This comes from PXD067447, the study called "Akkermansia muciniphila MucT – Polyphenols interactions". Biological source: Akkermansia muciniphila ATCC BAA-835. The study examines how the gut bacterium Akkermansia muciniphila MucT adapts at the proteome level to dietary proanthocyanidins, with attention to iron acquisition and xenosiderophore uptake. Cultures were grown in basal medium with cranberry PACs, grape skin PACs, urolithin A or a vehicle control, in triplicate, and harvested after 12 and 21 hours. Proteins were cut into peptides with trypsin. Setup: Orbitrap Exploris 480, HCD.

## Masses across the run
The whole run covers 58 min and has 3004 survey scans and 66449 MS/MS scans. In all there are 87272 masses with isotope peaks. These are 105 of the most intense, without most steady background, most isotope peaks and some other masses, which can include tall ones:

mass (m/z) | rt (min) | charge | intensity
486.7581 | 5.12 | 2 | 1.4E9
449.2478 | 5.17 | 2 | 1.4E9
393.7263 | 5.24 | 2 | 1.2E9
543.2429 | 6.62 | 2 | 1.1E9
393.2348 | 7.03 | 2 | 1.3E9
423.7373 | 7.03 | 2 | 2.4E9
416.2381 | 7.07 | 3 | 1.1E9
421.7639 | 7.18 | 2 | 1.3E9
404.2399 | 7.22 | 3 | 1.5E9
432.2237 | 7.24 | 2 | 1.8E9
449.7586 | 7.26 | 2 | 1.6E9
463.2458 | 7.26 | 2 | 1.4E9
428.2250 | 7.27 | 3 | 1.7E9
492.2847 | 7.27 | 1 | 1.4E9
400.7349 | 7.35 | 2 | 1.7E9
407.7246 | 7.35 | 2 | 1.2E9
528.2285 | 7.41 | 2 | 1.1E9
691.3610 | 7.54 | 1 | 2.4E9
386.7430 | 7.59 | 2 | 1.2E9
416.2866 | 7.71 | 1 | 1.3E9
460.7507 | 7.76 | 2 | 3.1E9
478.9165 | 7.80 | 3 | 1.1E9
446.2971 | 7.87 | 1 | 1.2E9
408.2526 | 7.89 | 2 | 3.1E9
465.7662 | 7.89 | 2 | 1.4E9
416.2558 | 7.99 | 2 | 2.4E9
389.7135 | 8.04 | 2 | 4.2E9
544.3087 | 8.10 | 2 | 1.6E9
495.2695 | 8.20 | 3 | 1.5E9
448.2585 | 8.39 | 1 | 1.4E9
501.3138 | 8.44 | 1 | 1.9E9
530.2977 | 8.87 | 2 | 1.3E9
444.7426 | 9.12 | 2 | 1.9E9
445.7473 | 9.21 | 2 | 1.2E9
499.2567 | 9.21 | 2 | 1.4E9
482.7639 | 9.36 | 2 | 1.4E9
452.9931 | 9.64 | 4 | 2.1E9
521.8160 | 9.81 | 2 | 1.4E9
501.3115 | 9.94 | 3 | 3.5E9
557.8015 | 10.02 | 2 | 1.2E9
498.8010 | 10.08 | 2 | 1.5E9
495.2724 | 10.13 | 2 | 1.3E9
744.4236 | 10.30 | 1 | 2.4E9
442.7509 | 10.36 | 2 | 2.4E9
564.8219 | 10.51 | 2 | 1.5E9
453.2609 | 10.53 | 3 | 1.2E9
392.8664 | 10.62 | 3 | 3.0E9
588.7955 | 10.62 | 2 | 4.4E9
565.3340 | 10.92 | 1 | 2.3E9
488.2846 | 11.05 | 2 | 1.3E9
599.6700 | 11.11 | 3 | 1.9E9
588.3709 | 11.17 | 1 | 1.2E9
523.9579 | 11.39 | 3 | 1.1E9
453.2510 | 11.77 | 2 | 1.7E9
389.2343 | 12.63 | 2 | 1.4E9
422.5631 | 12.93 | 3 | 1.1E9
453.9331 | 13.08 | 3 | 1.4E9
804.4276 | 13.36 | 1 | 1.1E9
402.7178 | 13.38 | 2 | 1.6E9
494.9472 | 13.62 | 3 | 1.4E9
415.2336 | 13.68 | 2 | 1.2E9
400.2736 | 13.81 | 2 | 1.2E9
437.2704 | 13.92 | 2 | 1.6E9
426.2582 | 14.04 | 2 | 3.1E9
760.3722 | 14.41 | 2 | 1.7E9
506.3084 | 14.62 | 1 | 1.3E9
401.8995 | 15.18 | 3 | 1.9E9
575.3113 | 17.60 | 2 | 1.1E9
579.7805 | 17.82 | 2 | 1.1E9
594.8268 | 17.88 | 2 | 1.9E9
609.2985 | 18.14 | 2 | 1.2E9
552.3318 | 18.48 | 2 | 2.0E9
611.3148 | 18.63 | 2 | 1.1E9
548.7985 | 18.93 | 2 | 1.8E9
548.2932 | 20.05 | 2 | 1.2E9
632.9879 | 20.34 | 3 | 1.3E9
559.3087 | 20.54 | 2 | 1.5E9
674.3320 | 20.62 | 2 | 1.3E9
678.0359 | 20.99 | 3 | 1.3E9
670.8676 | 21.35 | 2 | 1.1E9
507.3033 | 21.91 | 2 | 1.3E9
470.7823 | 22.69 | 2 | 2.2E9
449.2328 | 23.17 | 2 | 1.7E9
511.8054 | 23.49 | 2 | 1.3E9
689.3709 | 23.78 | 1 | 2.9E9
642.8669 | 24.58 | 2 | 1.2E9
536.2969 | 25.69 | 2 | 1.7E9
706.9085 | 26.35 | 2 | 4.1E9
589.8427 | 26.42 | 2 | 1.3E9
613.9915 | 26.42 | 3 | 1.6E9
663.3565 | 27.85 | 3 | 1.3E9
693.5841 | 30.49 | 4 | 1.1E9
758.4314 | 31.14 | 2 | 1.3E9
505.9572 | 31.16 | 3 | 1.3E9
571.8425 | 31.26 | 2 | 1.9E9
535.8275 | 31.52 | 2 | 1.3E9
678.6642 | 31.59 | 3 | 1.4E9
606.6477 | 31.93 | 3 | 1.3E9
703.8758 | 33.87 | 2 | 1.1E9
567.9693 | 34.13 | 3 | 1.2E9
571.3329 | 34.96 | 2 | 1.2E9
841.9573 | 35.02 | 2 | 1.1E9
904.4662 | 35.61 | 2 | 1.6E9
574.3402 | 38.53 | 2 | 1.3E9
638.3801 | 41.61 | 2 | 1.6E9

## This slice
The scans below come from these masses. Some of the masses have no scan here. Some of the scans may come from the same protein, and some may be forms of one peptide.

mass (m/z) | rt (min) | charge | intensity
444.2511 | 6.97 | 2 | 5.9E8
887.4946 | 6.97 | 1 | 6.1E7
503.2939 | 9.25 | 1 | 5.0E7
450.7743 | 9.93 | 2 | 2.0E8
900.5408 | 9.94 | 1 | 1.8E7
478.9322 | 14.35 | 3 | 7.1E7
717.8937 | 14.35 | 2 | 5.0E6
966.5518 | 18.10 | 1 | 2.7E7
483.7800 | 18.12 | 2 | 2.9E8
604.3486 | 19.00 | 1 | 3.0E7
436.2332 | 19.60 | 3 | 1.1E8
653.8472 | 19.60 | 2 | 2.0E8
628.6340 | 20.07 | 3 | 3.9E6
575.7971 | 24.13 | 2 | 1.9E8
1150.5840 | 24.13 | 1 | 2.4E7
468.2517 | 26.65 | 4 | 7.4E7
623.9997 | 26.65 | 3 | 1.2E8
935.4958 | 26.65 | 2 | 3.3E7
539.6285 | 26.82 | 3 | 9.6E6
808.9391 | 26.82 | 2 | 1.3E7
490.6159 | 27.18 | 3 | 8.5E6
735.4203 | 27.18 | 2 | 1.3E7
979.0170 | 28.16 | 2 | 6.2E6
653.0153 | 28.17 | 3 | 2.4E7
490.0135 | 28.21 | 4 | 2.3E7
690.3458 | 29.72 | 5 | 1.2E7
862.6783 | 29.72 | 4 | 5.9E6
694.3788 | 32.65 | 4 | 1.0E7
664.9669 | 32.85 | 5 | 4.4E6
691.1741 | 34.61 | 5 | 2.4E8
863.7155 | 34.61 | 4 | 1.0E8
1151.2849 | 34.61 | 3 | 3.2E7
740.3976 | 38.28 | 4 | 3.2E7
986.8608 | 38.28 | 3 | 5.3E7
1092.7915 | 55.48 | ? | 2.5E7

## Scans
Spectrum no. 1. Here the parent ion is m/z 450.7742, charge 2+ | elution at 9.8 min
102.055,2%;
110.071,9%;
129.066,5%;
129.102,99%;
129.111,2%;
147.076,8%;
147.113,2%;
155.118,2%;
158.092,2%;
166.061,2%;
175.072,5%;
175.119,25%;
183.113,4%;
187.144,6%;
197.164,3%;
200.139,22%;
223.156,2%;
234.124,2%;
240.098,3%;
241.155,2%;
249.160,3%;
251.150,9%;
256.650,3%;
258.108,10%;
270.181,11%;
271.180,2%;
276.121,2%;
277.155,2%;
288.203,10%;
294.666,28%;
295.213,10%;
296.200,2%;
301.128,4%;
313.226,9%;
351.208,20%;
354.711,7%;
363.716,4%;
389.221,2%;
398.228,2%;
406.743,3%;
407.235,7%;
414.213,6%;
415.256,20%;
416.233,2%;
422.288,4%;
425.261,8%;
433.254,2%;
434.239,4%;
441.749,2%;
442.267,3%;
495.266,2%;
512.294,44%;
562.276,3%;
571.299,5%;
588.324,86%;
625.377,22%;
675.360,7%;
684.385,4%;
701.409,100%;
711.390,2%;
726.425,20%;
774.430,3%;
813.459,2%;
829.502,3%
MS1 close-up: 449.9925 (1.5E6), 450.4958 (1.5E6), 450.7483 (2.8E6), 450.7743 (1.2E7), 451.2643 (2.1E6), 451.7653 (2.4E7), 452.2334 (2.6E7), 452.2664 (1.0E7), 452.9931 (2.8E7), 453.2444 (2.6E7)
Leading candidate: AKLHYLR
Est. probability: 95%
Marked peaks: 175.12 [y1]; 288.20 [y2]; 588.32 [y4]; 294.67 [y4^2+]; 701.41 [y5]; 351.21 [y5^2+]; 829.50 [y6]; 415.26 [y6^2+]; 200.14 [b2]; 313.23 [b3]; 726.43 [b6]; 363.72 [b6^2+]; 158.09 [y1-17]; 271.18 [y2-17]; 434.24 [y3-17]; 571.30 [y4-17]; 684.39 [y5-17]; 406.74 [y6-17^2+]; 183.11 [b2-17]; 295.21 [b3-18]; 296.20 [b3-17]; 433.25 [b4-17]; 354.71 [b6-18^2+]; 223.16 [int(LH-28)]; 249.16 [int(YL-28)]; 251.15 [int(LH)]; 277.16 [int(YL)]; 301.13 [int(HY)]; 414.21 [int(LHY)]; 110.07 [immonium H]

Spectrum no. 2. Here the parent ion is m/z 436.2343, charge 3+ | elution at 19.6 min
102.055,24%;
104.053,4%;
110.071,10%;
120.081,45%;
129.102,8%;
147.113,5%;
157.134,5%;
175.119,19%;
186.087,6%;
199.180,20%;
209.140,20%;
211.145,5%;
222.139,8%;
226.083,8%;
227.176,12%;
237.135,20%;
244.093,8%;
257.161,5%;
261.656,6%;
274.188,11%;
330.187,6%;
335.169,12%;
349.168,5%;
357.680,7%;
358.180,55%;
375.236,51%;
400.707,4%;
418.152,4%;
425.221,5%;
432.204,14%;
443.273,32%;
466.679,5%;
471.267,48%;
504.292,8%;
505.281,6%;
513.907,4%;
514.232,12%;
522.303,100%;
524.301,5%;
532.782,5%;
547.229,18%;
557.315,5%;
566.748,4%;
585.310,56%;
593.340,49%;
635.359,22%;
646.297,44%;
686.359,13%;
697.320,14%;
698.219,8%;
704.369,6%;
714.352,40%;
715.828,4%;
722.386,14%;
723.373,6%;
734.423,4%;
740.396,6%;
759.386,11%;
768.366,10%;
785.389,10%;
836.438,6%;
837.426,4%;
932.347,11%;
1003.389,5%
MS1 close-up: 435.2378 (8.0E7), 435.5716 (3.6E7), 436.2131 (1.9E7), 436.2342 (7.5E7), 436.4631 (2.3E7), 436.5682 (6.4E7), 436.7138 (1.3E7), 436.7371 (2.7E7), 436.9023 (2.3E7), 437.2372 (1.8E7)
Leading candidate: RGSGINEAFTVR
Est. probability: 99%
Marked peaks: 175.12 [y1]; 274.19 [y2]; 375.24 [y3]; 522.30 [y4]; 261.66 [y4^2+]; 593.34 [y5]; 722.39 [y6]; 358.18 [b4]; 471.27 [b5]; 585.31 [b6]; 714.35 [b7]; 357.68 [b7^2+]; 785.39 [b8]; 257.16 [y2-17]; 504.29 [y4-18]; 505.28 [y4-17]; 704.37 [y6-18]; 697.32 [b7-17]; 349.17 [b7-17^2+]; 768.37 [b8-17]; 330.19 [a4]; 443.27 [a5]; 557.32 [a6]; 686.36 [a7]; 226.08 [int(NE-18)]; 244.09 [int(NE)]; 102.06 [immonium E]; 120.08 [immonium F]
Probably co-isolated: ILVDCPGR (2+), giving 227.18 [b2]; 432.20 [y4]; 547.23 [y5]; 646.30 [y6]; 759.39 [y7]

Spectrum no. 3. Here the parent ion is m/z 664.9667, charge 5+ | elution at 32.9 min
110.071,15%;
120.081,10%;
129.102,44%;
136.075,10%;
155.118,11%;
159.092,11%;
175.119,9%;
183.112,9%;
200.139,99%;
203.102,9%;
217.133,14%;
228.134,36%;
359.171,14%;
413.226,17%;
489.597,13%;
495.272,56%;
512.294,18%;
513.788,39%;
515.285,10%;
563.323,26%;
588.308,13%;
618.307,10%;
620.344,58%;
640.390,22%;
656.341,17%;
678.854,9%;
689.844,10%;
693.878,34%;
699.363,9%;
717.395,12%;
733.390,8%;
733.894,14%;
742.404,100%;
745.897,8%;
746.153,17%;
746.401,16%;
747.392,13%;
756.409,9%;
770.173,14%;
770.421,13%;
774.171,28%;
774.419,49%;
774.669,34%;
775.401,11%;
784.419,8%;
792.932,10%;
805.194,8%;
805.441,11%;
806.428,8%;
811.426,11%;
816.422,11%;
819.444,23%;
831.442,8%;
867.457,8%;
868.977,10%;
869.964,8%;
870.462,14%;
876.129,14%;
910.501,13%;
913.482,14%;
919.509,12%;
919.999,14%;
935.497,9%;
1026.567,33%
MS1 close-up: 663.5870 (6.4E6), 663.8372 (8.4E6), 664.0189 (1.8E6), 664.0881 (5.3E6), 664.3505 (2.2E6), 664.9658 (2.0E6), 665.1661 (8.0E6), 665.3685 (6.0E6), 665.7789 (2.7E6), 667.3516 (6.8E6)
Leading candidate: NIINKIEQEQLKADVTPFNVGDTIKVHTR
Est. probability: 99%
Marked peaks: 175.12 [y1]; 413.23 [y3]; 512.29 [y4]; 640.39 [y5]; 1026.57 [y9]; 513.79 [y9^2+]; 563.32 [y10^2+]; 620.34 [y11^2+]; 693.88 [y12^2+]; 742.40 [y13^2+]; 495.27 [y13^3+]; 792.93 [y14^2+]; 935.50 [y17^2+]; 913.48 [y24^3+]; 228.13 [b2]; 819.44 [b14^2+]; 868.98 [b15^2+]; 919.51 [b16^2+]; 733.89 [y13-17^2+]; 784.42 [y14-17^2+]; 910.50 [b16-18^2+]; 200.14 [a2]; 359.17 [int(PFN)]; 110.07 [immonium H]; 120.08 [immonium F]

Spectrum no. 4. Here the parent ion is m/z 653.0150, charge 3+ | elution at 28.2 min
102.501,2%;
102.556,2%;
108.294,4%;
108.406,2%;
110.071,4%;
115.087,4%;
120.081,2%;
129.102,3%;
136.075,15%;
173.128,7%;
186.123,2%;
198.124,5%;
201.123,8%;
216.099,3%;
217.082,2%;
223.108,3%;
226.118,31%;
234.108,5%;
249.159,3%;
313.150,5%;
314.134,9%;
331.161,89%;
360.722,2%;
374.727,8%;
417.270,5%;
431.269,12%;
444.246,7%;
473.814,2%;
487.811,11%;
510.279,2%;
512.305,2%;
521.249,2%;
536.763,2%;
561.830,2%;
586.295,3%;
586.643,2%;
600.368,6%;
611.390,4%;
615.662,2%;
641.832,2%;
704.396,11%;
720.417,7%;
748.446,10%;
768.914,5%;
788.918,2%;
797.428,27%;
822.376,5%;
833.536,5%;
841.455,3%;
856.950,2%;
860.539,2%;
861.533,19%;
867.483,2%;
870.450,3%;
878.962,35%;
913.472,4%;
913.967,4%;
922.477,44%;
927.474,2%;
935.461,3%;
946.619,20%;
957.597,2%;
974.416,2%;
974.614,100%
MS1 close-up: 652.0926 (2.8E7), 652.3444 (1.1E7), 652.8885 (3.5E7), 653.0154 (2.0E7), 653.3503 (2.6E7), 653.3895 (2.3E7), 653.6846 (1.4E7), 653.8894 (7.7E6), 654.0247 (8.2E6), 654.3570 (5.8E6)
Leading candidate: ISYGEGVERVFPLHTPR
Est. probability: 99%
Marked peaks: 510.28 [y4]; 720.42 [y6]; 867.48 [y7]; 561.83 [y9^2+]; 704.40 [y12^2+]; 768.91 [y13^2+]; 797.43 [y14^2+]; 878.96 [y15^2+]; 922.48 [y16^2+]; 201.12 [b2]; 788.92 [y14-17^2+]; 870.45 [y15-17^2+]; 913.47 [y16-18^2+]; 913.97 [y16-17^2+]; 173.13 [a2]; 110.07 [immonium H]; 120.08 [immonium F]; 136.08 [immonium Y]
Probably co-isolated: VLRIEHLLPQS (2+), giving 234.11 [y2]; 331.16 [y3]; 444.25 [y4]; 611.39 [b5]; 748.45 [b6]; 861.53 [b7]; 974.61 [b8]

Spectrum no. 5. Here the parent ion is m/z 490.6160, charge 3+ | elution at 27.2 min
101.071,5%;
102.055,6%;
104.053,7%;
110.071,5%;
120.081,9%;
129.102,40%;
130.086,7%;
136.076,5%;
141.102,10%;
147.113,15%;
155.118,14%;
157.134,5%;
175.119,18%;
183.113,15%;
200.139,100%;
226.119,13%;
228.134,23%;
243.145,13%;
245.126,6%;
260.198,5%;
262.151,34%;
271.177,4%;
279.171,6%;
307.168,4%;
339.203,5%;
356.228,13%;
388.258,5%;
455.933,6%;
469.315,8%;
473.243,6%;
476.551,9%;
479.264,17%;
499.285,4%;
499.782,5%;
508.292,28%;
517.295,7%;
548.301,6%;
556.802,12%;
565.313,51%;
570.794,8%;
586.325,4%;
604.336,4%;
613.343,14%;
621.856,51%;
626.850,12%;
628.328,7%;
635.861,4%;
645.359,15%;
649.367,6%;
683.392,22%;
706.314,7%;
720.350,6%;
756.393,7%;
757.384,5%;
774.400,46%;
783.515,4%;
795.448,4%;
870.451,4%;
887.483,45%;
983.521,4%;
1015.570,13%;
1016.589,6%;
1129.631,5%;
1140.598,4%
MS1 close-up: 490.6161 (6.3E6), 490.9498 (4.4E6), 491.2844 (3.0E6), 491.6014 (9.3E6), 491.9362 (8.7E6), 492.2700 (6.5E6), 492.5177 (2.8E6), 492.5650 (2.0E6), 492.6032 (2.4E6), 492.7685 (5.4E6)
Leading candidate: NIINKIEQEQLK
Est. probability: 99%
Marked peaks: 147.11 [y1]; 260.20 [y2]; 388.26 [y3]; 517.30 [y4]; 645.36 [y5]; 774.40 [y6]; 887.48 [y7]; 1015.57 [y8]; 508.29 [y8^2+]; 1129.63 [y9]; 565.31 [y9^2+]; 621.86 [y10^2+]; 228.13 [b2]; 129.10 [y1-18]; 130.09 [y1-17]; 499.29 [y4-18]; 628.33 [y5-17]; 756.39 [y6-18]; 870.45 [y7-17]; 499.78 [y8-17^2+]; 556.80 [y9-17^2+]; 613.34 [y10-17^2+]; 200.14 [a2]; 243.15 [int(NK)]; 356.23 [int(INK)]; 469.32 [int(IINK)]; 101.07 [immonium Q]; 102.06 [immonium E]

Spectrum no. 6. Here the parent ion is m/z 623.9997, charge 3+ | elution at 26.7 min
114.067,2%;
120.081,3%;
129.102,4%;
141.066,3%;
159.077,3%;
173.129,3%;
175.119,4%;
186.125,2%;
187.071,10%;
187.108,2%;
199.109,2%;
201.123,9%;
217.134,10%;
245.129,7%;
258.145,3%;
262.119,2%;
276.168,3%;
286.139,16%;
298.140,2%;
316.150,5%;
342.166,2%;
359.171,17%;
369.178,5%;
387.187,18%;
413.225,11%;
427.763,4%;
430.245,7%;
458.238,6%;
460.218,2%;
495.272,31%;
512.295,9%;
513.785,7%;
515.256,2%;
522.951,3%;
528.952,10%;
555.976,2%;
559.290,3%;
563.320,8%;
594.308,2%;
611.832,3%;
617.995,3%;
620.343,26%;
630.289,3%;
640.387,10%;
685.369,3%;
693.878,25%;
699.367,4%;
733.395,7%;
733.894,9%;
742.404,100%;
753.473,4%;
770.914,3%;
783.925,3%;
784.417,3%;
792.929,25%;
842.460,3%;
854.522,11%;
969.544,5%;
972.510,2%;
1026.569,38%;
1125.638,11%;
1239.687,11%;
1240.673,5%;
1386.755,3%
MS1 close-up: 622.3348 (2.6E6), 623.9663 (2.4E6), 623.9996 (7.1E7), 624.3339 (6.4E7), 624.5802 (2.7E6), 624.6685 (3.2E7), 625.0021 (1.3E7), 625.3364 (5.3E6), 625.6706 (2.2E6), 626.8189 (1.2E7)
Compared with scan 3, the neutral mass is about 1450.82 Da lighter. The peaks in common include scan 3's y5, y9, y9^2+, y10^2+, y11^2+, y12^2+, y13^2+ and y14^2+.
Leading candidate: ADVTPFNVGDTIKVHTR
Est. probability: 99%
Marked peaks: 175.12 [y1]; 276.17 [y2]; 413.23 [y3]; 512.30 [y4]; 640.39 [y5]; 753.47 [y6]; 854.52 [y7]; 427.76 [y7^2+]; 969.54 [y8]; 1026.57 [y9]; 513.79 [y9^2+]; 1125.64 [y10]; 563.32 [y10^2+]; 1239.69 [y11]; 620.34 [y11^2+]; 1386.76 [y12]; 693.88 [y12^2+]; 742.40 [y13^2+]; 792.93 [y14^2+]; 528.95 [y14^3+]; 842.46 [y15^2+]; 187.07 [b2]; 286.14 [b3]; 387.19 [b4]; 495.27 [y4-17]; 611.83 [y11-17^2+]; 685.37 [y12-17^2+]; 733.40 [y13-18^2+]; 733.89 [y13-17^2+]; 783.93 [y14-18^2+]; 784.42 [y14-17^2+]; 369.18 [b4-18]; 159.08 [a2]; 258.15 [a3]; 618.00 [prec-18^3+]; 173.13 [int(VT-28)]; 199.11 [int(TP)]; 201.12 [int(VT)]; 217.13 [int(PF-28)]; 245.13 [int(PF)]; 262.12 [int(FN)]; 298.14 [int(DVT-18)]; 316.15 [int(DVT)]; 359.17 [int(PFN)]; 458.24 [int(PFNV)]; 460.22 [int(TPFN)]; 630.29 [int(PFNVGD)]; 120.08 [immonium F]

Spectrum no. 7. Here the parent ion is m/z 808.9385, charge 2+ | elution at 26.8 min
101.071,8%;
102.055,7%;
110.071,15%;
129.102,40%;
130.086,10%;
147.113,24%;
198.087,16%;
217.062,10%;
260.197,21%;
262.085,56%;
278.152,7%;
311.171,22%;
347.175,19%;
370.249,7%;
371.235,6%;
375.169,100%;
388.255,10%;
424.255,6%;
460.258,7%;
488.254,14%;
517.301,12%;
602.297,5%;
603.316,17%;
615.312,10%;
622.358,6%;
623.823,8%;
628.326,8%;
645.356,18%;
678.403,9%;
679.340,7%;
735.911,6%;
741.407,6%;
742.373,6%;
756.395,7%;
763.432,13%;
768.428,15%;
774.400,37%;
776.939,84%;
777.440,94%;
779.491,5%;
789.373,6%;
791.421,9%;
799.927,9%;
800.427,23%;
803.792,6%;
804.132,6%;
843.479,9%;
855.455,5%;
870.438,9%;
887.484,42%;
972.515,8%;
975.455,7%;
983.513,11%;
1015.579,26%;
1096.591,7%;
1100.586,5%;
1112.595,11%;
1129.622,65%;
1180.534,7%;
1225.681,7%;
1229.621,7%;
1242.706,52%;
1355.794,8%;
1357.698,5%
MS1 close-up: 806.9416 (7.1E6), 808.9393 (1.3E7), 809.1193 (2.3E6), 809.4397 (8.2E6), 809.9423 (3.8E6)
Against scan 5, the neutral mass is about 147.04 Da heavier. Recurring here: scan 5's y2, y3, y4, y5, y6, y7, y8 and y9. Shifted by that mass: that scan's b2 to 375.17 (b3 here).
Leading candidate: M[Oxidation]NIINKIEQEQLK
Est. probability: 99%
Marked peaks: 147.11 [y1]; 260.20 [y2]; 388.26 [y3]; 517.30 [y4]; 645.36 [y5]; 774.40 [y6]; 887.48 [y7]; 1015.58 [y8]; 1129.62 [y9]; 1242.71 [y10]; 1355.79 [y11]; 678.40 [y11^2+]; 262.09 [b2]; 375.17 [b3]; 488.25 [b4]; 602.30 [b5]; 843.48 [b7]; 972.52 [b8]; 1100.59 [b9]; 1229.62 [b10]; 615.31 [b10^2+]; 679.34 [b11^2+]; 129.10 [y1-18]; 130.09 [y1-17]; 628.33 [y5-17]; 756.40 [y6-18]; 1112.60 [y9-17]; 1225.68 [y10-17]; 198.09 [b2-64]; 311.17 [b3-64]; 424.26 [b4-64]; 347.18 [a3]; 460.26 [a4]; 776.94 [prec-64^2+]; 799.93 [prec-18^2+]; 800.43 [prec-17^2+]; 101.07 [immonium Q]; 102.06 [immonium E]; 777.44 [prec-64^2+ isotope]

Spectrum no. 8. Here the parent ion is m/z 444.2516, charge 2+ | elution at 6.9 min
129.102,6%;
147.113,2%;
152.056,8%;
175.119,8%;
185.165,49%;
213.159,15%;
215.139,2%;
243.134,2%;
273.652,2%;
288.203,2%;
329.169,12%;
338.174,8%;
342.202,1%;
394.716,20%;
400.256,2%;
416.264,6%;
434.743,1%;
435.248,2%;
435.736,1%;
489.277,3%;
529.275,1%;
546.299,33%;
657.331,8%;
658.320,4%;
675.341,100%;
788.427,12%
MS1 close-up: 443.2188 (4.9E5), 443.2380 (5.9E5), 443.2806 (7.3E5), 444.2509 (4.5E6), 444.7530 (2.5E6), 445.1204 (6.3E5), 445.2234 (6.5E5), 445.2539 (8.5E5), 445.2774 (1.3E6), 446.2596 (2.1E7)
Leading candidate: VIEGGKER
Est. probability: 99%
Marked peaks: 175.12 [y1]; 489.28 [y4]; 546.30 [y5]; 273.65 [y5^2+]; 675.34 [y6]; 338.17 [y6^2+]; 788.43 [y7]; 394.72 [y7^2+]; 213.16 [b2]; 342.20 [b3]; 529.28 [y5-17]; 657.33 [y6-18]; 658.32 [y6-17]; 329.17 [y6-18^2+]; 185.17 [a2]; 435.25 [prec-18^2+]; 435.74 [prec-17^2+]; 215.14 [int(IE-28)]; 243.13 [int(IE)]

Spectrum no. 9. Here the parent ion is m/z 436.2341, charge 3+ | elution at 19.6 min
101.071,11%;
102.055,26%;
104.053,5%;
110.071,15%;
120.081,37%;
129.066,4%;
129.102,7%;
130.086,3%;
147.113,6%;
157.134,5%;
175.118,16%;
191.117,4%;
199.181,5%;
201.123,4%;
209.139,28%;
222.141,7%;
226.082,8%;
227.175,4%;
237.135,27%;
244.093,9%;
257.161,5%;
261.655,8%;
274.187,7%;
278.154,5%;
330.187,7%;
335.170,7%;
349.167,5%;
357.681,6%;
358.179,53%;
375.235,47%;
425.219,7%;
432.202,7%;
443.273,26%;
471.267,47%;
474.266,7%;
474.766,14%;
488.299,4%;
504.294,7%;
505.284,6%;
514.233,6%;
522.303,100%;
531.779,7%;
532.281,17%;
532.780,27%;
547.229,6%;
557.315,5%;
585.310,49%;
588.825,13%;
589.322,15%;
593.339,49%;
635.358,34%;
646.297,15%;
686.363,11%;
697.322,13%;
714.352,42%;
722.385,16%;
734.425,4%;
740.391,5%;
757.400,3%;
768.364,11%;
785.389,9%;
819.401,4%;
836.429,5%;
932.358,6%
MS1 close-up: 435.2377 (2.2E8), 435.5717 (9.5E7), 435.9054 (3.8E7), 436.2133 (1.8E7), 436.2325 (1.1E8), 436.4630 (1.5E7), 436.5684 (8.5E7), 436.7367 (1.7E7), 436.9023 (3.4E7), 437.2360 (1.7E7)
Same precursor as scan 2 and at about the same time. The peaks in common include that scan's b8, y1, y2, y3, y4, y4^2+, y5 and y6.
Leading candidate: RGSGINEAFTVR
Est. probability: 99%
Marked peaks: 175.12 [y1]; 274.19 [y2]; 375.24 [y3]; 522.30 [y4]; 261.66 [y4^2+]; 593.34 [y5]; 722.39 [y6]; 836.43 [y7]; 471.27 [b5]; 585.31 [b6]; 714.35 [b7]; 357.68 [b7^2+]; 785.39 [b8]; 257.16 [y2-17]; 504.29 [y4-18]; 819.40 [y7-17]; 697.32 [b7-17]; 349.17 [b7-17^2+]; 768.36 [b8-17]; 443.27 [a5]; 557.32 [a6]; 201.12 [int(TV)]; 226.08 [int(NE-18)]; 244.09 [int(NE)]; 102.06 [immonium E]; 120.08 [immonium F]

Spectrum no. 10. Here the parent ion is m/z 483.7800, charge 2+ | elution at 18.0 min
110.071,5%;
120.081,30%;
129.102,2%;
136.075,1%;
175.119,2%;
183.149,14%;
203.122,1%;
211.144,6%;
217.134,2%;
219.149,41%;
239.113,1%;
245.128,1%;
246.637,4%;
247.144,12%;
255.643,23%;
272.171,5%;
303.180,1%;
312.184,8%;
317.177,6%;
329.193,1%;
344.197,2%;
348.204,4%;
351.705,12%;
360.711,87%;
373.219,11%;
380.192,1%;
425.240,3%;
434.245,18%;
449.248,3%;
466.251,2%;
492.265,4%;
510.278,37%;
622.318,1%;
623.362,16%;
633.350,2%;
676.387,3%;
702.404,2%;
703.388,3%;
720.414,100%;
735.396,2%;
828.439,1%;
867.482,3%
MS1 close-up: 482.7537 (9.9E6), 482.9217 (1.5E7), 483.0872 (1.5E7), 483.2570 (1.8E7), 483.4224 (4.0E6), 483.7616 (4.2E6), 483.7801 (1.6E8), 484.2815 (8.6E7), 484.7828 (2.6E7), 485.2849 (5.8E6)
Against scan 4, this peptide measures about 990.48 Da lighter. The peaks in common include that scan's y4, y6 and y7.
Leading candidate: VFPLHTPR
Est. probability: 99%
Marked peaks: 175.12 [y1]; 272.17 [y2]; 373.22 [y3]; 510.28 [y4]; 255.64 [y4^2+]; 623.36 [y5]; 312.18 [y5^2+]; 720.41 [y6]; 360.71 [y6^2+]; 867.48 [y7]; 434.25 [y7^2+]; 247.14 [b2]; 344.20 [b3]; 492.27 [y4-18]; 246.64 [y4-18^2+]; 303.18 [y5-18^2+]; 702.40 [y6-18]; 703.39 [y6-17]; 351.71 [y6-18^2+]; 425.24 [y7-18^2+]; 219.15 [a2]; 183.15 [int(PL-28)]; 211.14 [int(PL)]; 217.13 [int(FP-28)]; 239.11 [int(HT)]; 245.13 [int(FP)]; 348.20 [int(PLH)]; 449.25 [int(PLHT)]; 110.07 [immonium H]; 120.08 [immonium F]

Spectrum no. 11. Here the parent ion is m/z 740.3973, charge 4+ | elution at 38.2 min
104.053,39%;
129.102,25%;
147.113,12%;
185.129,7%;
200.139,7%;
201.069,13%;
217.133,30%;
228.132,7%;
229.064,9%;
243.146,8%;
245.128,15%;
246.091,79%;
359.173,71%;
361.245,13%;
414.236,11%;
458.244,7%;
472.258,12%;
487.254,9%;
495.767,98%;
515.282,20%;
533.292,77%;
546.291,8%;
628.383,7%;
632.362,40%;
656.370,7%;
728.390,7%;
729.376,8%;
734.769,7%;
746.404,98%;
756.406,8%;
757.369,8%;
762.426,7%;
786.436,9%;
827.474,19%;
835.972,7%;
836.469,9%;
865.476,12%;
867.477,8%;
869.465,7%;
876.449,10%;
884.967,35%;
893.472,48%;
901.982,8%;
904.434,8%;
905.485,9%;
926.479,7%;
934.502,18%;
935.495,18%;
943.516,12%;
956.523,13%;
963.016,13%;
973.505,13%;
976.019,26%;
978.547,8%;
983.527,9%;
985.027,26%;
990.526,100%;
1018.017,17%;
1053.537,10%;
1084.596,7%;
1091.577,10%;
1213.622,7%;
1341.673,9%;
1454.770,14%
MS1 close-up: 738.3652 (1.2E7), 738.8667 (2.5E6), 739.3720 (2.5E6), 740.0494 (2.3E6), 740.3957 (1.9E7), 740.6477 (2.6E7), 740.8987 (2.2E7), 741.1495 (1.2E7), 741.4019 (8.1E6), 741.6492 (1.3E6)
Leading candidate: MNIINKIEQEQLKADVTPFNVGDTIK
Est. probability: 99%
Marked peaks: 147.11 [y1]; 361.25 [y3]; 533.29 [y5]; 632.36 [y6]; 746.40 [y7]; 893.47 [y8]; 990.53 [y9]; 495.77 [y9^2+]; 1091.58 [y10]; 546.29 [y10^2+]; 867.48 [y23^3+]; 246.09 [b2]; 359.17 [b3]; 472.26 [b4]; 827.47 [b7]; 956.52 [b8]; 1213.62 [b10]; 1341.67 [b11]; 1454.77 [b12]; 884.97 [b15^2+]; 934.50 [b16^2+]; 985.03 [b17^2+]; 129.10 [y1-18]; 515.28 [y5-18]; 728.39 [y7-18]; 729.38 [y7-17]; 876.45 [y8-17]; 973.51 [y9-17]; 487.25 [y9-17^2+]; 229.06 [b2-17]; 976.02 [b17-18^2+]; 200.14 [int(KA)]; 217.13 [int(PF-28)]; 228.13 [int(NI)]; 243.15 [int(NK)]; 245.13 [int(PF)]; 414.24 [int(KADV)]; 104.05 [immonium M]

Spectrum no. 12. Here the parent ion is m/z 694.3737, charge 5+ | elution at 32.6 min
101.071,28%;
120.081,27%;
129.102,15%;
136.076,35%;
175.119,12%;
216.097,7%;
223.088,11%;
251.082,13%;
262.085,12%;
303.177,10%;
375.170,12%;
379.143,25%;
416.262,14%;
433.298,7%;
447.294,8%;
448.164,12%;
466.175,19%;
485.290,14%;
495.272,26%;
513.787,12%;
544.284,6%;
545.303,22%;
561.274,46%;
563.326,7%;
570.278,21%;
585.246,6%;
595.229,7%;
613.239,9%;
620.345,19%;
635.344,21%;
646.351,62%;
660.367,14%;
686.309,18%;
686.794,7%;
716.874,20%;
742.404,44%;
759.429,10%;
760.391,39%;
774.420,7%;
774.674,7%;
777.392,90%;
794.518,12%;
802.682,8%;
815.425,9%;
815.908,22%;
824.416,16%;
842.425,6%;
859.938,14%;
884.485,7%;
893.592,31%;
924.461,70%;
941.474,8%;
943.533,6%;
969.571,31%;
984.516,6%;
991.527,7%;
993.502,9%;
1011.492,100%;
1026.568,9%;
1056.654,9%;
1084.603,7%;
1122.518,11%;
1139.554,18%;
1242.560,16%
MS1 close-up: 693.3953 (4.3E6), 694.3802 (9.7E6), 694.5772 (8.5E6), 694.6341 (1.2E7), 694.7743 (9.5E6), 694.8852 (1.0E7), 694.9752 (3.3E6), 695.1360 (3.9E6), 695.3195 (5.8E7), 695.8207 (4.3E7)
Compared with scan 3, the neutral mass is about 147.03 Da heavier. Shared peaks include that scan's y1, y9, y9^2+, y10^2+, y11^2+, y13^2+ and y13^3+. Shifted by that mass: that scan's b2 to 375.17 (b3 here).
Leading candidate: M[Oxidation]NIINKIEQEQLKADVTPFNVGDTIKVHTR
Est. probability: 60%
Not ruled out: none of these, probability 40%
Marked peaks: 175.12 [y1]; 1026.57 [y9]; 513.79 [y9^2+]; 563.33 [y10^2+]; 620.35 [y11^2+]; 742.40 [y13^2+]; 495.27 [y13^3+]; 262.09 [b2]; 375.17 [b3]; 984.52 [b17-17^2+]; 101.07 [immonium Q]; 120.08 [immonium F]
Probably co-isolated: FCQSFMTELQR (2+), giving 303.18 [y2]; 379.14 [b3]; 416.26 [y3]; 466.18 [b4]; 545.30 [y4]; 613.24 [b5]; 646.35 [y5]; 777.39 [y6]; 924.46 [y7]; 1011.49 [y8]; 1139.55 [y9]; 1242.56 [y10]

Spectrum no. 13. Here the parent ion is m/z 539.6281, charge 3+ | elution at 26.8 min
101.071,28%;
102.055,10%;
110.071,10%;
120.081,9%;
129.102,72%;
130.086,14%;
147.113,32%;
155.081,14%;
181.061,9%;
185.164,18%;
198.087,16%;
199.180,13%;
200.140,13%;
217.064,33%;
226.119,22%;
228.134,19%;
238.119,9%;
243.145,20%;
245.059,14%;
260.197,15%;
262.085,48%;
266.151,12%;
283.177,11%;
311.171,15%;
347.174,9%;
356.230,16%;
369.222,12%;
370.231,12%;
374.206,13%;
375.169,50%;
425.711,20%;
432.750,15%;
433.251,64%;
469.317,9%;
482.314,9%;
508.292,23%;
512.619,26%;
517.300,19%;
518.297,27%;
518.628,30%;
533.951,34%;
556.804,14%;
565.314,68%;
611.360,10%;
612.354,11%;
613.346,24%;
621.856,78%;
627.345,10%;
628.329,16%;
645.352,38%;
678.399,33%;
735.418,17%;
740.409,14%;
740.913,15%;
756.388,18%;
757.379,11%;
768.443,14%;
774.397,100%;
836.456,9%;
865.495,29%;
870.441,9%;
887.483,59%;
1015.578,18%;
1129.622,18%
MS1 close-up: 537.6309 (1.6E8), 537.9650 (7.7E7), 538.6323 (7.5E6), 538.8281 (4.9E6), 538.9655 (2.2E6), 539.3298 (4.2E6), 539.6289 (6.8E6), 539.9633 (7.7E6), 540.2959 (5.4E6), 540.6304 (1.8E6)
The same neutral mass as scan 7, at another charge and at about the same time. The peaks in common include that scan's y2, y4, y5, y6, y7, y8, y9 and y11^2+.
Leading candidate: M[Oxidation]NIINKIEQEQLK
Est. probability: 99%
Marked peaks: 147.11 [y1]; 260.20 [y2]; 517.30 [y4]; 645.35 [y5]; 774.40 [y6]; 887.48 [y7]; 1015.58 [y8]; 508.29 [y8^2+]; 1129.62 [y9]; 565.31 [y9^2+]; 621.86 [y10^2+]; 678.40 [y11^2+]; 735.42 [y12^2+]; 262.09 [b2]; 375.17 [b3]; 129.10 [y1-18]; 130.09 [y1-17]; 627.35 [y5-18]; 628.33 [y5-17]; 756.39 [y6-18]; 757.38 [y6-17]; 556.80 [y9-17^2+]; 613.35 [y10-17^2+]; 198.09 [b2-64]; 245.06 [b2-17]; 311.17 [b3-64]; 347.17 [a3]; 518.30 [prec-64^3+]; 533.95 [prec-17^3+]; 200.14 [int(NI-28)]; 228.13 [int(NI)]; 243.15 [int(NK)]; 356.23 [int(INK)]; 469.32 [int(IINK)]; 101.07 [immonium Q]; 102.06 [immonium E]; 518.63 [prec-64^3+ isotope]

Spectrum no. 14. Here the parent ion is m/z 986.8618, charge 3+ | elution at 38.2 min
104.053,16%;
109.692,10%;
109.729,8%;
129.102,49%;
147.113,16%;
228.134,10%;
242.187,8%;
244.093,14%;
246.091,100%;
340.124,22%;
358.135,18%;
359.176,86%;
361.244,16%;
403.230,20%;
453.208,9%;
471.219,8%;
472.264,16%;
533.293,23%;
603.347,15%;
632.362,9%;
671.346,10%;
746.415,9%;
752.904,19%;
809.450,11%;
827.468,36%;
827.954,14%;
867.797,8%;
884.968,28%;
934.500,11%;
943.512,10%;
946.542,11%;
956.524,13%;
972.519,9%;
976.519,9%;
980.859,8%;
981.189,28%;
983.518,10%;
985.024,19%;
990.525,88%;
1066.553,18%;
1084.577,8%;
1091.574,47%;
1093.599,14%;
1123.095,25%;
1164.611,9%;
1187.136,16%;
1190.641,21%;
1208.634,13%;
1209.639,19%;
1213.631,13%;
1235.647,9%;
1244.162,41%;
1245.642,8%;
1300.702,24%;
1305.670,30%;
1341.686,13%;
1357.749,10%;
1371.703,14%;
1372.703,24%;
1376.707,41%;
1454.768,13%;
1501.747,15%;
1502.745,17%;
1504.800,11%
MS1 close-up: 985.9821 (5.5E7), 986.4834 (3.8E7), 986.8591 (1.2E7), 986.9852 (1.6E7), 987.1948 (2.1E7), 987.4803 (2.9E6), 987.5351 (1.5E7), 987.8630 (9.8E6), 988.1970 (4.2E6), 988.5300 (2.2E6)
Same neutral mass as scan 11, in a different charge state and at about the same time. Recurring here: that scan's b16^2+, b17^2+, y1, y3, y5, y6, y9 and y10.
Leading candidate: MNIINKIEQEQLKADVTPFNVGDTIK
Est. probability: 99%
Marked peaks: 147.11 [y1]; 361.24 [y3]; 533.29 [y5]; 632.36 [y6]; 990.53 [y9]; 1091.57 [y10]; 1190.64 [y11]; 1305.67 [y12]; 1376.71 [y13]; 1504.80 [y14]; 752.90 [y14^2+]; 809.45 [y15^2+]; 1066.55 [y19^2+]; 1123.10 [y20^2+]; 1187.14 [y21^2+]; 1244.16 [y22^2+]; 1300.70 [y23^2+]; 246.09 [b2]; 359.18 [b3]; 472.26 [b4]; 956.52 [b8]; 1084.58 [b9]; 1213.63 [b10]; 1341.69 [b11]; 671.35 [b11^2+]; 1454.77 [b12]; 884.97 [b15^2+]; 934.50 [b16^2+]; 985.02 [b17^2+]; 129.10 [y1-18]; 242.19 [y2-18]; 972.52 [y9-18]; 1235.65 [y22-17^2+]; 976.52 [b17-17^2+]; 980.86 [prec-18^3+]; 981.19 [prec-17^3+]; 228.13 [int(NI)]; 104.05 [immonium M]
Probably co-isolated: ENNLEYDFTQITVGAGAK (2+), giving 244.09 [b2]; 358.14 [b3]; 403.23 [y5]; 471.22 [b4]; 603.35 [y7]

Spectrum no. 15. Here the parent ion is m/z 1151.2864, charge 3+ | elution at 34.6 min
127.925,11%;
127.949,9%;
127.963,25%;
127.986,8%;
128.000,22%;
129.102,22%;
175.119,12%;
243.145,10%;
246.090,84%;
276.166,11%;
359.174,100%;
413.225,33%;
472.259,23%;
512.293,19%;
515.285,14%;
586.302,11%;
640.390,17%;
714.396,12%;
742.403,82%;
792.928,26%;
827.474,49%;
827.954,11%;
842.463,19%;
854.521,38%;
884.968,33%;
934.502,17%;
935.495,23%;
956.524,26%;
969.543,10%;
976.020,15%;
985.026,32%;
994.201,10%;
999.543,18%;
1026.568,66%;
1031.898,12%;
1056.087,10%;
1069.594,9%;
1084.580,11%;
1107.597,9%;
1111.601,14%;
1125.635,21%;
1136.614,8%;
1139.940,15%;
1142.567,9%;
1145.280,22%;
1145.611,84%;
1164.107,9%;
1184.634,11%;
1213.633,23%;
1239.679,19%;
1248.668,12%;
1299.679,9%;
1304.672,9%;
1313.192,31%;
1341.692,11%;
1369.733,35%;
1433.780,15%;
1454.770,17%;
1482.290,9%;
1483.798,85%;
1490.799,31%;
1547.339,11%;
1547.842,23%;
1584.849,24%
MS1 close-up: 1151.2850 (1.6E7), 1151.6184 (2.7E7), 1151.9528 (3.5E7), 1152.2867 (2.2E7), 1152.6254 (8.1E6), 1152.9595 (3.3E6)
Relative to scan 3, the neutral mass is about 131.04 Da heavier. Recurring here: scan 3's y1, y3, y4, y5, y9, y13^2+, y14^2+ and y17^2+. Moved by the same mass, divided by the ion's charge: that scan's b2 to 359.17 (b3 here), b14^2+ to 884.97 (b15^2+ here), b15^2+ to 934.50 (b16^2+ here), b16^2+ to 985.03 (b17^2+ here).
Leading candidate: MNIINKIEQEQLKADVTPFNVGDTIKVHTR
Est. probability: 99%
Marked peaks: 175.12 [y1]; 276.17 [y2]; 413.23 [y3]; 512.29 [y4]; 640.39 [y5]; 854.52 [y7]; 969.54 [y8]; 1026.57 [y9]; 1125.64 [y10]; 1239.68 [y11]; 1483.80 [y13]; 742.40 [y13^2+]; 1584.85 [y14]; 792.93 [y14^2+]; 842.46 [y15^2+]; 935.50 [y17^2+]; 999.54 [y18^2+]; 1056.09 [y19^2+]; 1184.63 [y21^2+]; 1248.67 [y22^2+]; 1313.19 [y23^2+]; 1369.73 [y24^2+]; 1433.78 [y25^2+]; 1490.80 [y26^2+]; 1547.34 [y27^2+]; 1031.90 [y27^3+]; 1069.59 [y28^3+]; 1107.60 [y29^3+]; 246.09 [b2]; 359.17 [b3]; 472.26 [b4]; 586.30 [b5]; 714.40 [b6]; 827.47 [b7]; 956.52 [b8]; 1084.58 [b9]; 1213.63 [b10]; 1341.69 [b11]; 1454.77 [b12]; 884.97 [b15^2+]; 934.50 [b16^2+]; 985.03 [b17^2+]; 1164.11 [b20^2+]; 1111.60 [y20-17^2+]; 1304.67 [y23-17^2+]; 1482.29 [y26-17^2+]; 976.02 [b17-18^2+]; 1145.28 [prec-18^3+]; 1145.61 [prec-17^3+]; 243.15 [int(NK)]; 1547.84 [y27^2+ isotope]

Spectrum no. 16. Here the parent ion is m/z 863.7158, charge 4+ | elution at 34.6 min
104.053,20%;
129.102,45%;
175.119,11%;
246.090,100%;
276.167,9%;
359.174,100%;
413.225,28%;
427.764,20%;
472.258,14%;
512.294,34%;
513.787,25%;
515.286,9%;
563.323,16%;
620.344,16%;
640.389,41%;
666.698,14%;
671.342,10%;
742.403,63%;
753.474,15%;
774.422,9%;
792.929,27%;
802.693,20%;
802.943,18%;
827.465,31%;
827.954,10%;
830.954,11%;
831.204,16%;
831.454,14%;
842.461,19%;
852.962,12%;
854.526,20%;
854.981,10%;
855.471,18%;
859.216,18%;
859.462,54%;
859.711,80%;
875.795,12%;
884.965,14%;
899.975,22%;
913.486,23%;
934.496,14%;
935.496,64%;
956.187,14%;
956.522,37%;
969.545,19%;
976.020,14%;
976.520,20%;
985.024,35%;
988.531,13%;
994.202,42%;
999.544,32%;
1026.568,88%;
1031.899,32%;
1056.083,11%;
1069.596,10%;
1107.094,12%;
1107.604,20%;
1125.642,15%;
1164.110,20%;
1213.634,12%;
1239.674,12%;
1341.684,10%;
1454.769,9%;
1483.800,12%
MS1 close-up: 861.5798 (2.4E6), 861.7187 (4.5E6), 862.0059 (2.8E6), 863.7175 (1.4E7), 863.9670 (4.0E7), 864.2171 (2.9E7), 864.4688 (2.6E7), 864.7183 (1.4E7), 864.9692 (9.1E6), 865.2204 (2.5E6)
Same neutral mass as scan 15, in a different charge state and at about the same time. The peaks in common include that scan's y14^2+, y15^2+, y17^2+, y18^2+, y19^2+, y27^3+, y28^3+ and y29^3+.
Leading candidate: MNIINKIEQEQLKADVTPFNVGDTIKVHTR
Est. probability: 99%
Marked peaks: 175.12 [y1]; 276.17 [y2]; 413.23 [y3]; 512.29 [y4]; 640.39 [y5]; 753.47 [y6]; 854.53 [y7]; 427.76 [y7^2+]; 969.55 [y8]; 1026.57 [y9]; 513.79 [y9^2+]; 1125.64 [y10]; 563.32 [y10^2+]; 1239.67 [y11]; 620.34 [y11^2+]; 1483.80 [y13]; 742.40 [y13^2+]; 792.93 [y14^2+]; 842.46 [y15^2+]; 899.98 [y16^2+]; 935.50 [y17^2+]; 999.54 [y18^2+]; 666.70 [y18^3+]; 1056.08 [y19^2+]; 875.80 [y23^3+]; 913.49 [y24^3+]; 956.19 [y25^3+]; 994.20 [y26^3+]; 1031.90 [y27^3+]; 1069.60 [y28^3+]; 1107.60 [y29^3+]; 830.95 [y29^4+]; 246.09 [b2]; 359.17 [b3]; 472.26 [b4]; 956.52 [b8]; 1213.63 [b10]; 1341.68 [b11]; 671.34 [b11^2+]; 1454.77 [b12]; 884.97 [b15^2+]; 934.50 [b16^2+]; 985.02 [b17^2+]; 1107.09 [b19^2+]; 1164.11 [b20^2+]; 976.02 [b17-18^2+]; 976.52 [b17-17^2+]; 859.22 [prec-18^4+]; 859.46 [prec-17^4+]; 104.05 [immonium M]; 831.20 [y29^4+ isotope]; 831.45 [y29^4+ 2nd isotope]; 859.71 [prec-17^4+ isotope]

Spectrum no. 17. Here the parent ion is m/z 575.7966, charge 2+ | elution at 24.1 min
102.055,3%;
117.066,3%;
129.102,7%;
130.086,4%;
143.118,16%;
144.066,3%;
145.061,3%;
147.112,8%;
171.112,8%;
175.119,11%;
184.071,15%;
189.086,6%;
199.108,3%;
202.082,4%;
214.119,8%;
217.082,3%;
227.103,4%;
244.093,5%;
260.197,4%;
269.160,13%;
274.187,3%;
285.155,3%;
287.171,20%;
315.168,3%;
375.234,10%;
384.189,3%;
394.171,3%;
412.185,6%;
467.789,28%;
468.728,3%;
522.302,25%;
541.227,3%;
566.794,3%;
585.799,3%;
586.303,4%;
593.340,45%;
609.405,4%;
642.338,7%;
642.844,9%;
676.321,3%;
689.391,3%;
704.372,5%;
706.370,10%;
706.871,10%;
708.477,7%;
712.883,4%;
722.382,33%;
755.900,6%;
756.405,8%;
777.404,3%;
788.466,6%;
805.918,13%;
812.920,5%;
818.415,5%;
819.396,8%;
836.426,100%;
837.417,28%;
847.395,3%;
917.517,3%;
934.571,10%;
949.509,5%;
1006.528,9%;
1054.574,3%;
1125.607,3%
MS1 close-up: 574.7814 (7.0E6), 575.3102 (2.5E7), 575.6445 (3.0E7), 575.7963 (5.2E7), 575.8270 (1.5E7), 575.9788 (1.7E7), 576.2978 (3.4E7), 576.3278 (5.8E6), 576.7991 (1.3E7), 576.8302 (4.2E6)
Compared with scan 9, this peptide measures about 156.10 Da lighter. Recurring here: that scan's y1, y2, y3, y4, y5, y6 and y7. Shifted by that mass: scan 9's b5 to 315.17 (b4 here).
Leading candidate: GSGINEAFTVR
Est. probability: 99%
Marked peaks: 175.12 [y1]; 274.19 [y2]; 375.23 [y3]; 522.30 [y4]; 593.34 [y5]; 722.38 [y6]; 836.43 [y7]; 949.51 [y8]; 1006.53 [y9]; 145.06 [b2]; 202.08 [b3]; 315.17 [b4]; 704.37 [y6-18]; 818.42 [y7-18]; 819.40 [y7-17]; 184.07 [b3-18]; 412.19 [b5-17]; 541.23 [b6-17]; 117.07 [a2]; 287.17 [a4]; 566.79 [prec-18^2+]; 244.09 [int(NE)]; 285.16 [int(GIN)]; 102.06 [immonium E]
Probably co-isolated: LGEGNKAHEMVQGLLK (3+), giving 147.11 [y1]; 171.11 [b2]; 260.20 [y2]; 788.47 [y7]; 917.52 [y8]; 1054.57 [y9]; 1125.61 [y10]

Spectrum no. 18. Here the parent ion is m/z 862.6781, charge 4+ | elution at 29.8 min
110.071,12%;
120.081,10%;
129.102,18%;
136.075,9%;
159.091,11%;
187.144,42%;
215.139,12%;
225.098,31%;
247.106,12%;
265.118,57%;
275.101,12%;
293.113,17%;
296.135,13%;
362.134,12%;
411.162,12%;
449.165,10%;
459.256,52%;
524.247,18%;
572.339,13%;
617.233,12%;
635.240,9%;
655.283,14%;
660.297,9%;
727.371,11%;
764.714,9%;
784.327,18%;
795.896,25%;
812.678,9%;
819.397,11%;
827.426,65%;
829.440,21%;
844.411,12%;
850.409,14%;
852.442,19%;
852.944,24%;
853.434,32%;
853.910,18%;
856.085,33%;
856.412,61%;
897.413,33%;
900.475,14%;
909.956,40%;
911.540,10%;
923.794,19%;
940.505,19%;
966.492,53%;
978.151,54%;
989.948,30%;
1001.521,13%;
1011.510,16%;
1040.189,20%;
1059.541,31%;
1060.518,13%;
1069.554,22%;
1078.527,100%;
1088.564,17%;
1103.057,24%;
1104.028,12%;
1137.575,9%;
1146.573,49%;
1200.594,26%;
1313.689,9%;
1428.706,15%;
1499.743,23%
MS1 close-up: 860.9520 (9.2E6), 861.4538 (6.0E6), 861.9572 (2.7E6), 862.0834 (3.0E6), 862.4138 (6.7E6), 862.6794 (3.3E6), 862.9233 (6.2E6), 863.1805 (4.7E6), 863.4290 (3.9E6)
Leading candidate: TIDSVYSTSLRELNASHYTEAEVHDLRNAR
Est. probability: 60%
Not ruled out: none of these, probability 40%
Marked peaks: 923.79 [y24^3+]; 1040.19 [y27^3+]; 1078.53 [y28^3+]; 215.14 [b2]; 856.41 [b23^3+]; 978.15 [b26^3+]; 727.37 [y6-17]; 1104.03 [y19-18^2+]; 187.14 [a2]; 296.14 [int(ASH)]; 110.07 [immonium H]; 136.08 [immonium Y]
Probably co-isolated: EYSSWLDIHVEHSTAGAELPQSK (3+), giving 293.11 [b2]; 459.26 [y4]; 572.34 [y5]; 829.44 [y8]; 900.48 [y9]; 1088.56 [y11]

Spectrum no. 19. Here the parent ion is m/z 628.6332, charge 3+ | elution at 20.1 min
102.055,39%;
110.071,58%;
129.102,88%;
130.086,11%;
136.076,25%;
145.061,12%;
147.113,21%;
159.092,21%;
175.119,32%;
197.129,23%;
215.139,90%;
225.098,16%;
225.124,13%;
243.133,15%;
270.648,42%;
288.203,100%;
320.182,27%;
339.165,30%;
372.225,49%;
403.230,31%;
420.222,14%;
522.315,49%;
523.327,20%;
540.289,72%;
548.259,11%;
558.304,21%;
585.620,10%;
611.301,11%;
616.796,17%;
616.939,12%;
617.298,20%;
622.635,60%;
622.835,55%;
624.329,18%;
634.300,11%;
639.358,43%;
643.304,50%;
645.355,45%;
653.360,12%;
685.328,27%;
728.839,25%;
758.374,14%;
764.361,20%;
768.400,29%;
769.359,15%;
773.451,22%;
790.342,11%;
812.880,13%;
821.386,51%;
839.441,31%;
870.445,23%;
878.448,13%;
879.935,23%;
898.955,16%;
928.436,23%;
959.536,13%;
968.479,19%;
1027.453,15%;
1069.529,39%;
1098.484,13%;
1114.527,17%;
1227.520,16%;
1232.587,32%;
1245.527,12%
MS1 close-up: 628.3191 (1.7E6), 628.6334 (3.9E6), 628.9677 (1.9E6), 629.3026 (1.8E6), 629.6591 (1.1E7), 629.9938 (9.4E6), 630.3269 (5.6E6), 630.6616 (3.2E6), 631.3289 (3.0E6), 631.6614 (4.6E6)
Leading candidate: ELNASHYTEAEVHDLR
Est. probability: 99%
Marked peaks: 175.12 [y1]; 288.20 [y2]; 403.23 [y3]; 540.29 [y4]; 270.65 [y4^2+]; 639.36 [y5]; 320.18 [y5^2+]; 768.40 [y6]; 839.44 [y7]; 420.22 [y7^2+]; 968.48 [y8]; 1069.53 [y9]; 1232.59 [y10]; 616.80 [y10^2+]; 685.33 [y11^2+]; 728.84 [y12^2+]; 764.36 [y13^2+]; 821.39 [y14^2+]; 585.62 [y15^3+]; 243.13 [b2]; 1245.53 [b11]; 225.12 [b2-18]; 339.17 [b3-18]; 634.30 [b6-18]; 1027.45 [b9-18]; 1098.48 [b10-18]; 1227.52 [b11-18]; 790.34 [b14-17^2+]; 102.06 [a1]; 215.14 [a2]; 622.64 [prec-18^3+]; 225.10 [int(SH)]; 110.07 [immonium H]; 136.08 [immonium Y]; 617.30 [y10^2+ isotope]

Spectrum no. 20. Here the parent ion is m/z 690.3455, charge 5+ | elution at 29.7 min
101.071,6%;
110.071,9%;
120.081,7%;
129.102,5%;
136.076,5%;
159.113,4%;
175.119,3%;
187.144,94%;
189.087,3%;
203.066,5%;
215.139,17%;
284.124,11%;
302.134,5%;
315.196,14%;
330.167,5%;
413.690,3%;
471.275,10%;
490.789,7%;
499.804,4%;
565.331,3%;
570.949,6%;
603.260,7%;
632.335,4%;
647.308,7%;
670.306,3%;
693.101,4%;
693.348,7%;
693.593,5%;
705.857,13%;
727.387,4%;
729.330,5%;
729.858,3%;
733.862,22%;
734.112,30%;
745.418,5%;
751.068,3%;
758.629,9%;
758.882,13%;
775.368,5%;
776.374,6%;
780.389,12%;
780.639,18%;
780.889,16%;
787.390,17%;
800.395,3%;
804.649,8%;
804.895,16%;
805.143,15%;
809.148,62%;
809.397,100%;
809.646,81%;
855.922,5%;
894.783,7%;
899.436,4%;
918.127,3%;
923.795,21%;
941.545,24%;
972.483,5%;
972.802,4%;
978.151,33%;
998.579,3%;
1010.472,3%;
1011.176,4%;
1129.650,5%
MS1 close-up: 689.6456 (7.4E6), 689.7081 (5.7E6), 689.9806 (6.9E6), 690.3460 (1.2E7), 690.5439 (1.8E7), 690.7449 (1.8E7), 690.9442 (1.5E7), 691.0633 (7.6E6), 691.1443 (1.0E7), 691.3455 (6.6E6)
Leading candidate: TIDSVYSTSLRELNASHYTEAEVHDLRNAR
Est. probability: 90%
Marked peaks: 175.12 [y1]; 315.20 [y5^2+]; 705.86 [y12^2+]; 787.39 [y13^2+]; 855.92 [y14^2+]; 570.95 [y14^3+]; 899.44 [y15^2+]; 894.78 [y23^3+]; 923.80 [y24^3+]; 1011.18 [y26^3+]; 215.14 [b2]; 330.17 [b3]; 727.39 [y6-17]; 187.14 [a2]; 284.12 [int(DSV-18)]; 302.13 [int(DSV)]; 110.07 [immonium H]; 136.08 [immonium Y]

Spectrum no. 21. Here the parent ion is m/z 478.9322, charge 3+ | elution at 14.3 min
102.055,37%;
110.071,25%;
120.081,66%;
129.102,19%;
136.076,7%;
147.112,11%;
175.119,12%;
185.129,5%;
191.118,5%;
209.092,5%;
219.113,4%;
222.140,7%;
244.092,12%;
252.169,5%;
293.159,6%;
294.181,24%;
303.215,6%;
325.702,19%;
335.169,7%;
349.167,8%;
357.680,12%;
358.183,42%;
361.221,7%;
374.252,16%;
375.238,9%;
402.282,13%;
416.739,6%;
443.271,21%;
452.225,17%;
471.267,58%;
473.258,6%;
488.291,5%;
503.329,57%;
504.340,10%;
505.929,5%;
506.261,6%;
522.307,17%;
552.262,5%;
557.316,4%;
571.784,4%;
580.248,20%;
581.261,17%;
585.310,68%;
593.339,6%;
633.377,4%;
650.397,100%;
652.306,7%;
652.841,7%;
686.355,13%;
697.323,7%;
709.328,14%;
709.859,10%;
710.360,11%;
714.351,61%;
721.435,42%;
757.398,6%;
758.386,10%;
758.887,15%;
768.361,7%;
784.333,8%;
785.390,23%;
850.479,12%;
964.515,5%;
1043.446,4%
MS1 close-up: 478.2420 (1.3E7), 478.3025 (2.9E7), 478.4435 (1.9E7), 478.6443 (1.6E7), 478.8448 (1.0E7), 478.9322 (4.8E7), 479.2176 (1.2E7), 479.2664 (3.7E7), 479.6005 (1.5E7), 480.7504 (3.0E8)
Relative to scan 2, this peptide measures about 128.09 Da heavier. Recurring here: scan 2's b4, b5, b6, b7, b7^2+ and b8. Moved by the same mass, divided by the ion's charge: that scan's y1 to 303.22 (y2 here), y2 to 402.28 (y3 here), y3 to 503.33 (y4 here), y4 to 650.40 (y5 here), y4^2+ to 325.70 (y5^2+ here).
Leading candidate: RGSGINEAFTVRK
Est. probability: 99%
Marked peaks: 147.11 [y1]; 303.22 [y2]; 402.28 [y3]; 503.33 [y4]; 252.17 [y4^2+]; 650.40 [y5]; 325.70 [y5^2+]; 721.44 [y6]; 361.22 [y6^2+]; 850.48 [y7]; 964.52 [y8]; 358.18 [b4]; 471.27 [b5]; 585.31 [b6]; 293.16 [b6^2+]; 714.35 [b7]; 357.68 [b7^2+]; 785.39 [b8]; 129.10 [y1-18]; 633.38 [y5-17]; 416.74 [y7-18^2+]; 697.32 [b7-17]; 349.17 [b7-17^2+]; 768.36 [b8-17]; 443.27 [a5]; 557.32 [a6]; 686.36 [a7]; 757.40 [a8]; 473.26 [prec-17^3+]; 191.12 [int(AF-28)]; 219.11 [int(AF)]; 244.09 [int(NE)]; 102.06 [immonium E]; 120.08 [immonium F]
Probably co-isolated: HEQGGAFGAEGYGR (3+), giving 175.12 [y1]; 452.23 [y4]; 580.25 [b6]; 652.31 [y6]; 709.33 [y7]; 784.33 [b8]

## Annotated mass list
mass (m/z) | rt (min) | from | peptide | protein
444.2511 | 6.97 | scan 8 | VIEGGKER | rplS
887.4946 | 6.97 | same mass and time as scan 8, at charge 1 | VIEGGKER | rplS
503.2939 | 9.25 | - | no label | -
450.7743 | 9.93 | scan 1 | AKLHYLR | rplS
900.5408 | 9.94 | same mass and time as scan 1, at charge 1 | AKLHYLR | rplS
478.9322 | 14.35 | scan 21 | RGSGINEAFTVRK | rplS
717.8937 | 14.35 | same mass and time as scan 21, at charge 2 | RGSGINEAFTVRK | rplS
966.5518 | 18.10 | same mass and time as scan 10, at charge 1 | VFPLHTPR | rplS
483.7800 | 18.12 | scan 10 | VFPLHTPR | rplS
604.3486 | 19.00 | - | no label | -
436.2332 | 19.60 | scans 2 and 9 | RGSGINEAFTVR | rplS
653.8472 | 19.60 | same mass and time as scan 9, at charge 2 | RGSGINEAFTVR | rplS
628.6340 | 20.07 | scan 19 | ELNASHYTEAEVHDLR | AI-2E family transporter (B2ULS1)
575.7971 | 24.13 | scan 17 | GSGINEAFTVR | rplS
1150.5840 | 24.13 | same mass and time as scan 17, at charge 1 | GSGINEAFTVR | rplS
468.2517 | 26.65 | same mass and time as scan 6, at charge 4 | ADVTPFNVGDTIKVHTR | rplS
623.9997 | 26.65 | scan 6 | ADVTPFNVGDTIKVHTR | rplS
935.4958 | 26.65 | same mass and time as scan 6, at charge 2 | ADVTPFNVGDTIKVHTR | rplS
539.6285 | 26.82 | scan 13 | M[Oxidation]NIINKIEQEQLK | rplS
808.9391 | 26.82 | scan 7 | M[Oxidation]NIINKIEQEQLK | rplS
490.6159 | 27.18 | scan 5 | NIINKIEQEQLK | rplS
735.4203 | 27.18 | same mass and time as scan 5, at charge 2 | NIINKIEQEQLK | rplS
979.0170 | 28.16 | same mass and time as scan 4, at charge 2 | ISYGEGVERVFPLHTPR | rplS
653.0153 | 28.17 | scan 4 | ISYGEGVERVFPLHTPR | rplS
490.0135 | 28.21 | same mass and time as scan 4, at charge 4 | ISYGEGVERVFPLHTPR | rplS
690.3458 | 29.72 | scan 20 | TIDSVYSTSLRELNASHYTEAEVHDLRNAR | AI-2E family transporter (B2ULS1)
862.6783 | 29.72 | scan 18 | TIDSVYSTSLRELNASHYTEAEVHDLRNAR (uncertain) | AI-2E family transporter (B2ULS1), if the peptide is right
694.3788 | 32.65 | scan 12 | M[Oxidation]NIINKIEQEQLKADVTPFNVGDTIKVHTR (uncertain) | rplS, if the peptide is right
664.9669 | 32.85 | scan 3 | NIINKIEQEQLKADVTPFNVGDTIKVHTR | rplS
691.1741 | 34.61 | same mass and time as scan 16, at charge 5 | MNIINKIEQEQLKADVTPFNVGDTIKVHTR | rplS
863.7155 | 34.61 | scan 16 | MNIINKIEQEQLKADVTPFNVGDTIKVHTR | rplS
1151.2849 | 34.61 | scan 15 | MNIINKIEQEQLKADVTPFNVGDTIKVHTR | rplS
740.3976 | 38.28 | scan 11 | MNIINKIEQEQLKADVTPFNVGDTIK | rplS
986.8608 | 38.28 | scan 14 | MNIINKIEQEQLKADVTPFNVGDTIK | rplS
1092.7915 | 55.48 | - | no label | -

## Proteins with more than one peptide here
- Scans 1, 2, 3, 4, 5, 6, 7, 8, 9, 10, 11, 13, 14, 15, 16, 17 and 21: 13 peptides of Large ribosomal subunit protein bL19 (rplS, B2UM93). These scans cover residues 1-38, 50-79 and 94-100 of its 115 residues. Scan 12 may belong here too.
- Scans 19 and 20: 2 peptides of AI-2E family transporter (Amuc_0120, B2ULS1). These scans cover residues 147-176 of its 436 residues. Scan 18 may belong here too.